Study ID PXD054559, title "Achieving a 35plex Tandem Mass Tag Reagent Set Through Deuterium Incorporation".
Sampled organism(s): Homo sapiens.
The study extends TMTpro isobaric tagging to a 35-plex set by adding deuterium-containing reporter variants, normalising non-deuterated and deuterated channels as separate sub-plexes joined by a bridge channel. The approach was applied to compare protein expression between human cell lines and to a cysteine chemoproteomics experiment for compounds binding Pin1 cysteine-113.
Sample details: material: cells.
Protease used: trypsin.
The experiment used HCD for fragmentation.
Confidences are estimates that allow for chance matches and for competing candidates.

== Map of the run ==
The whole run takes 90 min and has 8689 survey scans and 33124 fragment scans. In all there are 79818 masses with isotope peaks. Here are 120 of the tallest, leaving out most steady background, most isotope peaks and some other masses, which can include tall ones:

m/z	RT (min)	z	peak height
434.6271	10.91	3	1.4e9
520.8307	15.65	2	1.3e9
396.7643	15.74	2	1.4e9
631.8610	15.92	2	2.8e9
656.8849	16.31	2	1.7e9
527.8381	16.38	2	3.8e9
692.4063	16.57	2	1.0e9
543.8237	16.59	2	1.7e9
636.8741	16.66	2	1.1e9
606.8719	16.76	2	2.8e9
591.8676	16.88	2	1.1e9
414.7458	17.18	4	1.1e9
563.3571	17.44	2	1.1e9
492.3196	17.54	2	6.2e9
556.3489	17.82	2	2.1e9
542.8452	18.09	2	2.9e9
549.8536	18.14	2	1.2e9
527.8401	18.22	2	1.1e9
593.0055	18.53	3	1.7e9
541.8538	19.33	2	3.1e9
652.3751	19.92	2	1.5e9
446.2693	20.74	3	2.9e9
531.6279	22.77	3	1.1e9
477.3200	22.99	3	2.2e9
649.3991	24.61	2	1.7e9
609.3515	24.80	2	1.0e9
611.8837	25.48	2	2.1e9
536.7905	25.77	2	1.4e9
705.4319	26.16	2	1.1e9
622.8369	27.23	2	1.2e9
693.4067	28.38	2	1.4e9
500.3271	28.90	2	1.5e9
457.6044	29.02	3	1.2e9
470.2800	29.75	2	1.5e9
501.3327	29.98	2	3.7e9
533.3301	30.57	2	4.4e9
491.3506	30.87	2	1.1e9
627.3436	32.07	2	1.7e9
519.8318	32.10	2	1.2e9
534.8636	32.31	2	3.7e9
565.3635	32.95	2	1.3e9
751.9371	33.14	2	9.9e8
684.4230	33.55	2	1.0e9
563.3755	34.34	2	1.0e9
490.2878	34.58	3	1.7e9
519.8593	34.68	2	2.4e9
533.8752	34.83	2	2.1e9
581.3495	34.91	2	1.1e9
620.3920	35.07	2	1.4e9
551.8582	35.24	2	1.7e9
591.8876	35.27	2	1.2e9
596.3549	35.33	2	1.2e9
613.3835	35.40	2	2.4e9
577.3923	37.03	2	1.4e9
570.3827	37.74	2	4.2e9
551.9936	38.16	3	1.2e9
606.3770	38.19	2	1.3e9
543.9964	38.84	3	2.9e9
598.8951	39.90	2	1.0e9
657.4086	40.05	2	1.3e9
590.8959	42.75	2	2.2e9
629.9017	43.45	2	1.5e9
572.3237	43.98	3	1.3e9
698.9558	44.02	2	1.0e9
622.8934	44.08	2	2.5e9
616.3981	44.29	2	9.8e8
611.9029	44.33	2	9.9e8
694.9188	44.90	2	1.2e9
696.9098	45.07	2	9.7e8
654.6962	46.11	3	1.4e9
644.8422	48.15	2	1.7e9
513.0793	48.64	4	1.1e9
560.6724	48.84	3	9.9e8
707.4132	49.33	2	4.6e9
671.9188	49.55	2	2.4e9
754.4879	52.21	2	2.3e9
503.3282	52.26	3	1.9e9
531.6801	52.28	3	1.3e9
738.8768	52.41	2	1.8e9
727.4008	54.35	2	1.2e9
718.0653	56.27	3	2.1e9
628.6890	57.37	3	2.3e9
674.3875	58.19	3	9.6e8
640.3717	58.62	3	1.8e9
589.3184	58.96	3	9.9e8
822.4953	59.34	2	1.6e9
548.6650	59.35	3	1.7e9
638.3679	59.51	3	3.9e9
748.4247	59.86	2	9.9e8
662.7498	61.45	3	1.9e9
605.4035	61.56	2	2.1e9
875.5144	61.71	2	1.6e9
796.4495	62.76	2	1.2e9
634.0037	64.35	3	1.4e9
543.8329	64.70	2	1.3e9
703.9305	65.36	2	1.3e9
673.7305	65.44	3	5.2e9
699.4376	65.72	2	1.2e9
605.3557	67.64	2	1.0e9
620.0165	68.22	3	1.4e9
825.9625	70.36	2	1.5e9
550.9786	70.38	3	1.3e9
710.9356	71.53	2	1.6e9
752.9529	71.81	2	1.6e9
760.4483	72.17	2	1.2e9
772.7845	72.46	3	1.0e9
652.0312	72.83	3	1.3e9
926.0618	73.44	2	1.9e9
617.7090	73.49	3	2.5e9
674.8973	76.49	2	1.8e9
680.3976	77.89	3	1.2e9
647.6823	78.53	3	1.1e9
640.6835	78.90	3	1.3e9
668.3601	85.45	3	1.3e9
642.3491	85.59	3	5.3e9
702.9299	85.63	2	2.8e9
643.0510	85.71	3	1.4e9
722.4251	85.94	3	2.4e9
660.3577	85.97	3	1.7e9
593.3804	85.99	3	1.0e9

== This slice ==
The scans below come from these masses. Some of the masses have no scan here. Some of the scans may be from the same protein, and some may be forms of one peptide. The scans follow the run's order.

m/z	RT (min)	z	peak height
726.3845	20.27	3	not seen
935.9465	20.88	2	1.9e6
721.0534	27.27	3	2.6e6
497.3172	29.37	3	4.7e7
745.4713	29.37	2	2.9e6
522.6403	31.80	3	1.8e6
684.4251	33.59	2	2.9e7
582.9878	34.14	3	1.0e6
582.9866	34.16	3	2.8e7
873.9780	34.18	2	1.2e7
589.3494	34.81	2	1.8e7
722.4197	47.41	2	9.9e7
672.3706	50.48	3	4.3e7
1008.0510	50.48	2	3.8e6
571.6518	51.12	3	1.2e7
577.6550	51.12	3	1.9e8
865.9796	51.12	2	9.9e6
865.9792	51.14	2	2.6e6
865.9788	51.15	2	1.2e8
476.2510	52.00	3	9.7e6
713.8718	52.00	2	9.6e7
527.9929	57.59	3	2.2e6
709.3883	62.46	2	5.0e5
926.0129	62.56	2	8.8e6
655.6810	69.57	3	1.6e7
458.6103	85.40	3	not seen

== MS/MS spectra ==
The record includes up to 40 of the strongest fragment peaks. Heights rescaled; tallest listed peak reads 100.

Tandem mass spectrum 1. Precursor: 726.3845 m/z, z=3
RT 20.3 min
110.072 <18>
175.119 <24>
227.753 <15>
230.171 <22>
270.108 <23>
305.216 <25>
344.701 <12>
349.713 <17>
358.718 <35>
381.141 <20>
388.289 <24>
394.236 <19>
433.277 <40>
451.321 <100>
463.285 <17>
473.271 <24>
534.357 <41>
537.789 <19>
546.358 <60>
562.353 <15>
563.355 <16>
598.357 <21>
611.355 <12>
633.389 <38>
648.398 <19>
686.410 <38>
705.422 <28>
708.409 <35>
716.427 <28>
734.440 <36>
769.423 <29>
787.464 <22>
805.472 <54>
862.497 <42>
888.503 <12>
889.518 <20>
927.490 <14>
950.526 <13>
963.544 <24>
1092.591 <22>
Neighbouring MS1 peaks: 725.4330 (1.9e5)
Peak assignments: {"y1": 451.321, "y2": 598.357, "y4": 769.423, "y6": 927.490, "b1": 433.277, "b2": 546.358, "b3": 633.389, "b4": 734.440, "b5": 805.472, "b6": 862.497, "b7": 963.544, "b8": 1092.591, "y2-64": 534.357, "y3-64": 648.398, "y4-64": 705.422, "y7-64": 950.526, "b4-18": 716.427, "b5-18": 787.464, "intact tag": 305.216}
Sequences that fit: {"(+304.21)-QISTAGTEASGTGNM(+15.99)K(+304.21)": "confident"}

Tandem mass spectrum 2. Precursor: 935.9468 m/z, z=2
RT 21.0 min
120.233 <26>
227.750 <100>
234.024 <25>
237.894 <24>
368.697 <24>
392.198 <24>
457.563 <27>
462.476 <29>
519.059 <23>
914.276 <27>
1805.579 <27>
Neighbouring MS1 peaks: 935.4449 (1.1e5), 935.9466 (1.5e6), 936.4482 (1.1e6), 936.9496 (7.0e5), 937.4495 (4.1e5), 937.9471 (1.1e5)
Peak assignments: none
Sequences that fit: no peptide assigned

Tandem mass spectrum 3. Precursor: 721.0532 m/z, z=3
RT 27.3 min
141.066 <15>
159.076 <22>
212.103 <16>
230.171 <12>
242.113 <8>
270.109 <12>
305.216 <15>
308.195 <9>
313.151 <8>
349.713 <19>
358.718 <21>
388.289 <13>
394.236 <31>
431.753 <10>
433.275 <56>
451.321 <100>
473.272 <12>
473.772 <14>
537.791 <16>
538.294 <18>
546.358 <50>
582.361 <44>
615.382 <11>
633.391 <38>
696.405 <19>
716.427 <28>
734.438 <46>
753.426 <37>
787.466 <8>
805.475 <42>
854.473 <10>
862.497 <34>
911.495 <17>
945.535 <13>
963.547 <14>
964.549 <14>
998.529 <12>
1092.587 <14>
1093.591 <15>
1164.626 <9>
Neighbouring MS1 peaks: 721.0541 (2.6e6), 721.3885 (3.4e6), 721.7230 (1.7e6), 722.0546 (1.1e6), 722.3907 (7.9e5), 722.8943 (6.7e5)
Against scan 1, this peptide measures about 15.99 Da lighter. Shared peaks include scan 1's b2, b3, b4, b5, b6, b7, b8 and y1. Shifted by that mass: scan 1's y2 to 582.361, y4 to 753.426, y6 to 911.495.
Peak assignments: {"y1": 451.321, "y2": 582.361, "y3": 696.405, "y4": 753.426, "y5": 854.473, "y6": 911.495, "y7": 998.529, "b1": 433.275, "b2": 546.358, "b3": 633.391, "b4": 734.438, "b5": 805.475, "b6": 862.497, "b7": 963.547, "b8": 1092.587, "b3-18": 615.382, "b4-18": 716.427, "b5-18": 787.466, "b7-18": 945.535, "int(GT-18)": 141.066, "int(GT)": 159.076, "intact tag": 305.216, "b7 M+1": 964.549, "b8 M+1": 1093.591}
Sequences that fit: {"(+304.21)-QISTAGTEASGTGNMK(+304.21)": "confident"}

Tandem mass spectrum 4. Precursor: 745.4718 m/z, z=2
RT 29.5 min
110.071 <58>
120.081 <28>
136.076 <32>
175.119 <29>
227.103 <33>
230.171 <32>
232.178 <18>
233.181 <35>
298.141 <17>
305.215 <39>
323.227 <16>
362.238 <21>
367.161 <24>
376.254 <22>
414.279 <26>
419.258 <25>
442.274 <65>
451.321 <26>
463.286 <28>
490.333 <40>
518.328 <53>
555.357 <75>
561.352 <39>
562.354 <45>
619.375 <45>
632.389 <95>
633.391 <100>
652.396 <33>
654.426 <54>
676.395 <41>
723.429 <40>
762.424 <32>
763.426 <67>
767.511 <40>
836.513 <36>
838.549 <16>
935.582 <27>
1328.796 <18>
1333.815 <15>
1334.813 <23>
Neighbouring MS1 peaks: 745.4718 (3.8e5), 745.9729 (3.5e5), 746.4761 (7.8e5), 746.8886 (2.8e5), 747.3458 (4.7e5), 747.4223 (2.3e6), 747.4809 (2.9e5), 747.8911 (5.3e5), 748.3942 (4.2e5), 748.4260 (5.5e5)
Peak assignments: {"y1": 451.321, "y4": 652.396, "y5": 723.429, "y6": 836.513, "y7": 935.582, "b1": 442.274, "b2": 555.357, "b3": 654.426, "b4": 767.511, "b5": 838.549, "a1": 414.279, "immonium H": 110.071, "intact tag": 305.215}
Sequences that fit: {"(+304.21)-HLVLAGGSK(+304.21)": "confident"}

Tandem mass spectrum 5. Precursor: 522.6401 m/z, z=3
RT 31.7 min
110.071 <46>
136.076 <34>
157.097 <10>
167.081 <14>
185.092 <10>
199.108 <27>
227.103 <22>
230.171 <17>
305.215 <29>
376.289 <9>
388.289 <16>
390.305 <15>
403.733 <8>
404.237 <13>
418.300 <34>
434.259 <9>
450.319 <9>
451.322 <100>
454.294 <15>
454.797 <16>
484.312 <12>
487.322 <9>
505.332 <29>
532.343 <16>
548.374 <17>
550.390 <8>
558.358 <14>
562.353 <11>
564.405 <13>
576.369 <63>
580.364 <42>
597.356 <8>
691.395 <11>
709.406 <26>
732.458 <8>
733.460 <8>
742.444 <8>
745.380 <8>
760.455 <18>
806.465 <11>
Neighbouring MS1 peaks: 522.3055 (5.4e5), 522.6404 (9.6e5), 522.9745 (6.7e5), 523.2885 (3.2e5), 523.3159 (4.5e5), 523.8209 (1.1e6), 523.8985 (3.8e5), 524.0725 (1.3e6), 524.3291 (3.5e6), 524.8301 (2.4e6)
Peak assignments: {"y1": 451.322, "y2": 580.364, "y3": 709.406, "y4": 806.465, "y4^2": 403.733, "b1": 418.300, "b2": 505.332, "b3": 576.369, "b5": 760.455, "y2-18": 562.353, "y3-18": 691.395, "b2-18": 487.322, "b3-18": 558.358, "b5-18": 742.444, "a1": 390.305, "a3": 548.374, "a5": 732.458, "int(PS-28)": 157.097, "int(PS-18)": 167.081, "int(PS)": 185.092, "int(PE-28)": 199.108, "int(PE)": 227.103, "intact tag": 305.215}
Sequences that fit: {"(+304.21)-ISAPSPEEK(+304.21)": "confident"}

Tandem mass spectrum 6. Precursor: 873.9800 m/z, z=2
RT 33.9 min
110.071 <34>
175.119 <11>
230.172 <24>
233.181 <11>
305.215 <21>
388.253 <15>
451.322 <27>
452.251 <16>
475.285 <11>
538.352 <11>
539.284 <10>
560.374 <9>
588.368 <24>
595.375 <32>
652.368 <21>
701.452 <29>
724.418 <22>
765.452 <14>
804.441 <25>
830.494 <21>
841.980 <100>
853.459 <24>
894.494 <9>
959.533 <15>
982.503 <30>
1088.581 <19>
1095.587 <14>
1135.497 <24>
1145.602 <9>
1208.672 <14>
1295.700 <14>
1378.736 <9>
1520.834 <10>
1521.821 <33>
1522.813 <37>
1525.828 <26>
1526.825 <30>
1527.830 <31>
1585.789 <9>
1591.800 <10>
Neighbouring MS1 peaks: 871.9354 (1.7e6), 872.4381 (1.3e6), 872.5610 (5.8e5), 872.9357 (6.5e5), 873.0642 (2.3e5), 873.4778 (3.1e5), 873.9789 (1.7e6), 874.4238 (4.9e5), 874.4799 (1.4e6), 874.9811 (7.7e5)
Peak assignments: {"y1": 451.322, "y2": 538.352, "y3": 595.375, "y4": 724.418, "y5": 853.459, "y6": 982.503, "y7": 1095.587, "y8": 1208.672, "y9": 1295.700, "b1": 452.251, "b2": 539.284, "b3": 652.368, "b4": 765.452, "b5": 894.494, "b2-64": 475.285, "b3-64": 588.368, "b4-64": 701.452, "b5-64": 830.494, "b6-64": 959.533, "b7-64": 1088.581, "b8-64": 1145.602, "parent-64^2": 841.980, "intact tag": 305.215}
Sequences that fit: {"(+304.21)-M(+15.99)SLIEEEGSK(+304.21)": "confident"}

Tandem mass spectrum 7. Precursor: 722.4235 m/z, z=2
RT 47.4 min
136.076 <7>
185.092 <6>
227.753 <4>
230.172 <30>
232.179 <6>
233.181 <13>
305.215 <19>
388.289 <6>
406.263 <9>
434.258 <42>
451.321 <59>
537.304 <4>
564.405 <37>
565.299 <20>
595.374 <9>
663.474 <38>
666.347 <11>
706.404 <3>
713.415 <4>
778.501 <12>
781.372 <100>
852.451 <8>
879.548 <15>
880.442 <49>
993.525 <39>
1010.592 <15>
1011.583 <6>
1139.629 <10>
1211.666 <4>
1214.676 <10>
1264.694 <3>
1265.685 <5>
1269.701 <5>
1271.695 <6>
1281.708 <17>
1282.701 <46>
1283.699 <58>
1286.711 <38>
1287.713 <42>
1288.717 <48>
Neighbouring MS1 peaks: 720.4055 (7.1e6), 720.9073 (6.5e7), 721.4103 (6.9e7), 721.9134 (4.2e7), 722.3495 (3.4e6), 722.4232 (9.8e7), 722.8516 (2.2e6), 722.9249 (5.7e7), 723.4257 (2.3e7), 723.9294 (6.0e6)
Peak assignments: {"y1": 451.321, "y2": 564.405, "y3": 663.474, "y4": 778.501, "y5": 879.548, "y6": 1010.592, "b1": 434.258, "b2": 565.299, "b3": 666.347, "b4": 781.372, "b5": 880.442, "b6": 993.525, "a1": 406.263, "a2": 537.304, "a5": 852.451, "parent-18^2": 713.415, "intact tag": 305.215}
Sequences that fit: {"(+304.21)-EMTDVLK(+304.21)": "confident"}

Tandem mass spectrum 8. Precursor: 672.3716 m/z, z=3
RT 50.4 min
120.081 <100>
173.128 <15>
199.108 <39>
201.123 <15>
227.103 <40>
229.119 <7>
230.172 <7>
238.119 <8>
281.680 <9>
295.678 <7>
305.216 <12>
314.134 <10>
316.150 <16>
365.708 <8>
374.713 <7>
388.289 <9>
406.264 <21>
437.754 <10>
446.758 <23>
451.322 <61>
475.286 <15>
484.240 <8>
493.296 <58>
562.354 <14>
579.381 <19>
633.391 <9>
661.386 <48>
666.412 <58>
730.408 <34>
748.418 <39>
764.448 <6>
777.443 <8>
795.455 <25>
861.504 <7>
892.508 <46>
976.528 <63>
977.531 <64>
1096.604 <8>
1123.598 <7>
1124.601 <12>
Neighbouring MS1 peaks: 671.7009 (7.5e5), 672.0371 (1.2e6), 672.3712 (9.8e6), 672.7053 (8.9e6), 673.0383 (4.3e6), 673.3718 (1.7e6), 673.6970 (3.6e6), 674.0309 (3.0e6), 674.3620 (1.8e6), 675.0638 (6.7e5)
Peak assignments: {"y1": 451.322, "y2": 579.381, "y3": 666.412, "y4": 795.455, "y5": 892.508, "y5^2": 446.758, "b1": 406.264, "b2": 493.296, "b4": 661.386, "b5": 748.418, "b6": 861.504, "b7": 976.528, "b8": 1123.598, "y2-17^2": 281.680, "y4-18": 777.443, "y5-18^2": 437.754, "b2-18": 475.286, "b5-18": 730.408, "a3": 562.354, "a4": 633.391, "int(SL-28)": 173.128, "int(PE-28)": 199.108, "int(SL)": 201.123, "int(PE)": 227.103, "int(LD)": 229.119, "int(PES)": 314.134, "int(SLD)": 316.150, "int(PASLD)": 484.240, "immonium F": 120.081, "intact tag": 305.216, "b7 M+1": 977.531}
Sequences that fit: {"(+304.21)-TSPASLDFPESQK(+304.21)": "confident"}

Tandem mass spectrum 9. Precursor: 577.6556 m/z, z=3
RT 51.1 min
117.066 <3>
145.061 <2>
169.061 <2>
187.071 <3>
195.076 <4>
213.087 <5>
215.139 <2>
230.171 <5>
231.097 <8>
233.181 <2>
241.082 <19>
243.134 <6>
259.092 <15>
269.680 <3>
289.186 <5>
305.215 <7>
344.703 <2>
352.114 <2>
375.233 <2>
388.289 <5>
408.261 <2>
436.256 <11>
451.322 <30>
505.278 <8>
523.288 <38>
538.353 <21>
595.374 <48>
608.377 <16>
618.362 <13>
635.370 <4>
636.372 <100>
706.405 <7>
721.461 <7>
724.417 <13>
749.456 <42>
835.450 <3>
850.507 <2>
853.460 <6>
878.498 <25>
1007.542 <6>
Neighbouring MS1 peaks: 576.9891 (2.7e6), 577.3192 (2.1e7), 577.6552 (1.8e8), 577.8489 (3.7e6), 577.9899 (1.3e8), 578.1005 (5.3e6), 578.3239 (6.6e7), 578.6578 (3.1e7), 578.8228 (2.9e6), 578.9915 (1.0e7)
Compared with scan 6, this peptide measures about 16.00 Da lighter. Shared peaks include that scan's y1, y2, y3, y4 and y5. Shifted by that mass: scan 6's b1 to 436.256, b2 to 523.288, b3 to 636.372, b4 to 749.456, b5 to 878.498.
Peak assignments: {"y1": 451.322, "y2": 538.353, "y2^2": 269.680, "y3": 595.374, "y4": 724.417, "y5": 853.460, "b1": 436.256, "b2": 523.288, "b3": 636.372, "b4": 749.456, "b5": 878.498, "b6": 1007.542, "y3-18^2": 289.186, "y4-18": 706.405, "y5-18": 835.450, "b2-18": 505.278, "b3-18": 618.362, "a1": 408.261, "a3": 608.377, "a4": 721.461, "a5": 850.507, "int(GS-28)": 117.066, "int(GS)": 145.061, "int(EG-18)": 169.061, "int(EG)": 187.071, "int(IE-28)": 215.139, "int(EE-28)": 231.097, "int(EE-18)": 241.082, "int(IE)": 243.134, "int(EE)": 259.092, "intact tag": 305.215}
Sequences that fit: {"(+304.21)-MSLIEEEGSK(+304.21)": "confident"}

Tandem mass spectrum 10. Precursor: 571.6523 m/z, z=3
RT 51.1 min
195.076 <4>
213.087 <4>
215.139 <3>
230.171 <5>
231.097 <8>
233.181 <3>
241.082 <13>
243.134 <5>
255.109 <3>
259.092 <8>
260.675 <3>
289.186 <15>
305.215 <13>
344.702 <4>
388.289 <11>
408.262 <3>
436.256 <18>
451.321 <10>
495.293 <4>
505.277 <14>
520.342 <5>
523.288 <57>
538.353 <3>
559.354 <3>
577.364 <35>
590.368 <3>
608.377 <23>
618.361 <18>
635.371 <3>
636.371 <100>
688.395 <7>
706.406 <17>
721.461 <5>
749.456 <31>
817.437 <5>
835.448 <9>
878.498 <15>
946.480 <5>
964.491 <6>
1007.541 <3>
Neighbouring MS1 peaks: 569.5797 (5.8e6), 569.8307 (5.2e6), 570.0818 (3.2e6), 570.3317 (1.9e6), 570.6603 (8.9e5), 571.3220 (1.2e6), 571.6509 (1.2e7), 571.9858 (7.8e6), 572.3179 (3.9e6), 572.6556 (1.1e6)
Compared with scan 9, the neutral mass is about 18.01 Da lighter. The peaks in common include that scan's b1, b2, b3, b4, b5, b6 and y1. Shifted by that mass, divided by the ion's charge: scan 9's y2 to 520.342, y2^2 to 260.675, y3 to 577.364, y4 to 706.406, y5 to 835.448.
Peak assignments: {"y1": 451.321, "y2": 520.342, "y2^2": 260.675, "y3": 577.364, "y3^2": 289.186, "y4": 706.406, "y5": 835.448, "y6": 964.491, "b1": 436.256, "b2": 523.288, "b3": 636.371, "b4": 749.456, "b5": 878.498, "b6": 1007.541, "y3-18": 559.354, "y4-18": 688.395, "y4-18^2": 344.702, "y5-18": 817.437, "y6-18": 946.480, "b2-18": 505.277, "b3-18": 618.361, "a1": 408.262, "a2": 495.293, "a3": 608.377, "a4": 721.461, "int(IE-28)": 215.139, "int(EE-28)": 231.097, "int(EE-18)": 241.082, "int(IE)": 243.134, "int(EE)": 259.092, "intact tag": 305.215}
Sequences that fit: {"(+304.21)-MSLIEEEGS(-18.01)K(+304.21)": "fairly confident"}

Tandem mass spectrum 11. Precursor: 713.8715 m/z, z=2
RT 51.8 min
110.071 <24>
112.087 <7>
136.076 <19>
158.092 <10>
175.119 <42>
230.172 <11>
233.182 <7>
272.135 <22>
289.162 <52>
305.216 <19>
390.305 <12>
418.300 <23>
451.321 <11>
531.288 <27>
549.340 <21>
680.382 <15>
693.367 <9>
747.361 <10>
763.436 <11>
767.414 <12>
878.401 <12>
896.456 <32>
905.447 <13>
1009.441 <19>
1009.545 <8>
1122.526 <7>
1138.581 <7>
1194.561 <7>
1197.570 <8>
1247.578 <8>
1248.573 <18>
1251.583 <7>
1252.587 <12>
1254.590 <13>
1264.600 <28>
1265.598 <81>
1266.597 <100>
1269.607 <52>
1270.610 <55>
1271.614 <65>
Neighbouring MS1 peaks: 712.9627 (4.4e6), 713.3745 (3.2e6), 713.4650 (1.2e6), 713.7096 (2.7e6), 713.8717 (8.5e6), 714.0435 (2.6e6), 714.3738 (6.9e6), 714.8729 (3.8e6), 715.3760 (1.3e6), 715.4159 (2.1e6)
Peak assignments: {"y1": 175.119, "y2": 289.162, "y4": 531.288, "y6": 747.361, "y7": 878.401, "y8": 1009.441, "b1": 418.300, "b2": 549.340, "b3": 680.382, "b4": 767.414, "b5": 896.456, "b6": 1009.545, "b7": 1138.581, "y1-17": 158.092, "y2-17": 272.135, "a1": 390.305, "immonium R-17": 112.087, "intact tag": 305.216}
Sequences that fit: {"(+304.21)-LMMSELENR": "confident"}

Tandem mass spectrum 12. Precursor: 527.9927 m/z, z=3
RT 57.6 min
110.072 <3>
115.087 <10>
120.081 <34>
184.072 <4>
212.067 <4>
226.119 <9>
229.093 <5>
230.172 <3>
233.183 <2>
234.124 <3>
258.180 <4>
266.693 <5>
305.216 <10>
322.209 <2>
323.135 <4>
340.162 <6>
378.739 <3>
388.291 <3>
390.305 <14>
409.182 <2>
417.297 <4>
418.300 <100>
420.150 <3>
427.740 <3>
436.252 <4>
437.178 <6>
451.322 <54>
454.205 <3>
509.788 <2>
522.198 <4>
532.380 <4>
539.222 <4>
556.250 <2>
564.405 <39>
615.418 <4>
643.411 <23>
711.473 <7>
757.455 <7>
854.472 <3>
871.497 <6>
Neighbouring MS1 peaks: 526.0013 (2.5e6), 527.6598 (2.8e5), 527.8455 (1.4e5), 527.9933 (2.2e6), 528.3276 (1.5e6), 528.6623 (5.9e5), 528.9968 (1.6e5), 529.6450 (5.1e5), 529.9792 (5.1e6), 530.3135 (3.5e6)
Peak assignments: {"y1": 451.322, "y2": 564.405, "y3": 711.473, "b1": 418.300, "b3": 643.411, "b4": 757.455, "b5": 871.497, "b5-17": 854.472, "a1": 390.305, "a3": 615.418, "int(PQ)": 226.119, "int(NN)": 229.093, "int(PQN)": 340.162, "int(PQNN)": 454.205, "immonium F": 120.081, "intact tag": 305.216}
Sequences that fit: {"(+304.21)-LPQNNFLK(+304.21)": "confident"}

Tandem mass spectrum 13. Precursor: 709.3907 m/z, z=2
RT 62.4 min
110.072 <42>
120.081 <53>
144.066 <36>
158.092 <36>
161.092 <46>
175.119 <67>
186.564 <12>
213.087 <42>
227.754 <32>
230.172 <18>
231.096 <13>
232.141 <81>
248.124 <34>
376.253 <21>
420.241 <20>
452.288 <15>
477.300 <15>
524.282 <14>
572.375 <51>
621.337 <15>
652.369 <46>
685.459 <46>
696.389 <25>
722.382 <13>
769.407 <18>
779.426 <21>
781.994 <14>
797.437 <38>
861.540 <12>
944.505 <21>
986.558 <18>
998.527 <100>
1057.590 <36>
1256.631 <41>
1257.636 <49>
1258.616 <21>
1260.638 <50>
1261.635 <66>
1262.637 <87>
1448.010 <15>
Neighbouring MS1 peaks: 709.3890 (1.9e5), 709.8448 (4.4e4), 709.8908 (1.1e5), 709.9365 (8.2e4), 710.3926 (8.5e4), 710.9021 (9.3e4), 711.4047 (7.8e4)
Peak assignments: {"y1": 175.119, "y2": 232.141, "y5": 621.337, "y6": 722.382, "y8": 998.527, "b1": 420.241, "b3": 696.389, "b4": 797.437, "b5": 944.505, "b6": 1057.590, "y1-17": 158.092, "b4-18": 779.426, "immonium F": 120.081}
Sequences that fit: {"(+304.21)-DYITFIEGR": "confident"}

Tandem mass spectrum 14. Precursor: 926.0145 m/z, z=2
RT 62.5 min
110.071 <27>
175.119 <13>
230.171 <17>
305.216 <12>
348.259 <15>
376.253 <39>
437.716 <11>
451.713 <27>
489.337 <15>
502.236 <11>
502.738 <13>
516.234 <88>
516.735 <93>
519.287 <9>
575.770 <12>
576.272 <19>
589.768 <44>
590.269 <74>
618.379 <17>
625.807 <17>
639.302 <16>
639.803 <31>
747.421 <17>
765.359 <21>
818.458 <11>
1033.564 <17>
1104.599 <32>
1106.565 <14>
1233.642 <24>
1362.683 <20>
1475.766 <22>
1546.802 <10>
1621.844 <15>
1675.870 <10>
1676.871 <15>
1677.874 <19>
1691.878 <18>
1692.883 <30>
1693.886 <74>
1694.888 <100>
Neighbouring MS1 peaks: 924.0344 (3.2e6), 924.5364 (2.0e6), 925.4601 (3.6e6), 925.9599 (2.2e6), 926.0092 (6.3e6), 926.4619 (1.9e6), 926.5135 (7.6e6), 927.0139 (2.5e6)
Peak assignments: {"y1": 175.119, "y5": 519.287, "y11": 1033.564, "y12": 1104.599, "y13": 1233.642, "y14": 1362.683, "y15": 1475.766, "b1": 376.253, "b2": 489.337, "b3": 618.379, "b4": 747.421, "b5": 818.458, "b9": 1106.565, "a1": 348.259, "intact tag": 305.216}
Sequences that fit: {"(+304.21)-ALEEAGSSGILSLSGR": "confident"}

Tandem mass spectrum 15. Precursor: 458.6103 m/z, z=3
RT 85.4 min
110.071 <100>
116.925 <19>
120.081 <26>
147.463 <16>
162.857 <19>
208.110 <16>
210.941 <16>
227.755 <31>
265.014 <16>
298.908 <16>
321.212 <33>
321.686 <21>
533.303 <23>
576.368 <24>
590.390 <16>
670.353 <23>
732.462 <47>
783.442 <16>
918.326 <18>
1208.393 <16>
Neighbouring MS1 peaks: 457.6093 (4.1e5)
Peak assignments: none
Sequences that fit: unidentified

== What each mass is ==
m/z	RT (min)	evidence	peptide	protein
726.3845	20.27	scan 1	(+304.21)-QISTAGTEASGTGNM(+15.99)K(+304.21)	PYGL (or a close relative)
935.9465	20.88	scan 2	unassigned	-
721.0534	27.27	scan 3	(+304.21)-QISTAGTEASGTGNMK(+304.21)	PYGL (or a close relative)
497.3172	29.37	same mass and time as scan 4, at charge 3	(+304.21)-HLVLAGGSK(+304.21)	SUPT5H
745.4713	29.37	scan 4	(+304.21)-HLVLAGGSK(+304.21)	SUPT5H
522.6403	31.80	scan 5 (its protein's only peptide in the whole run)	(+304.21)-ISAPSPEEK(+304.21)	CYTH3 (rests on one peptide)
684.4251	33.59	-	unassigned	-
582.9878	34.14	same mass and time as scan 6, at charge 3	(+304.21)-M(+15.99)SLIEEEGSK(+304.21)	PYGL
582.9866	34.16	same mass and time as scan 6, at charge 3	(+304.21)-M(+15.99)SLIEEEGSK(+304.21)	PYGL
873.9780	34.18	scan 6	(+304.21)-M(+15.99)SLIEEEGSK(+304.21)	PYGL
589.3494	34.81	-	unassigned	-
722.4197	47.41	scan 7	(+304.21)-EMTDVLK(+304.21)	SUPT5H
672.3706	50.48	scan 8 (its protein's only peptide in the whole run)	(+304.21)-TSPASLDFPESQK(+304.21)	CHAMP1 (rests on one peptide)
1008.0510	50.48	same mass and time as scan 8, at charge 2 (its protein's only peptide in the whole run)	(+304.21)-TSPASLDFPESQK(+304.21)	CHAMP1 (rests on one peptide)
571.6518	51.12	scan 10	(+304.21)-MSLIEEEGS(-18.01)K(+304.21)	PYGL
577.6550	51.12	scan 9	(+304.21)-MSLIEEEGSK(+304.21)	PYGL
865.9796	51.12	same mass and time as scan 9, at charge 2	(+304.21)-MSLIEEEGSK(+304.21)	PYGL
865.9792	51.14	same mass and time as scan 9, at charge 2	(+304.21)-MSLIEEEGSK(+304.21)	PYGL
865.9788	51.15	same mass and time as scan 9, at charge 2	(+304.21)-MSLIEEEGSK(+304.21)	PYGL
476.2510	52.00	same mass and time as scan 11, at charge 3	(+304.21)-LMMSELENR	AK4
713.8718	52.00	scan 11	(+304.21)-LMMSELENR	AK4
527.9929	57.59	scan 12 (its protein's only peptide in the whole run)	(+304.21)-LPQNNFLK(+304.21)	FANCF (rests on one peptide)
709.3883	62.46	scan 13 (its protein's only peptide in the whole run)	(+304.21)-DYITFIEGR	MBOAT2 (rests on one peptide)
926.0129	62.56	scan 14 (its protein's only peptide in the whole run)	(+304.21)-ALEEAGSSGILSLSGR	LRCH2 (rests on one peptide)
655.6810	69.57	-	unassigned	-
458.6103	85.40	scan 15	unassigned	-

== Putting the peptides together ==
- Scans 1, 3, 6, 9 and 10: 2 peptides of Glycogen phosphorylase, liver form (PYGL, P06737). These scans cover residues 429-438 and 666-681 of its 847 residues. 1 of the peptides could also come from a close relative.
- Scans 4 and 7: 2 peptides of Transcription elongation factor SPT5 (SUPT5H, O00267). These scans cover residues 259-265 and 642-650 of its 1087 residues.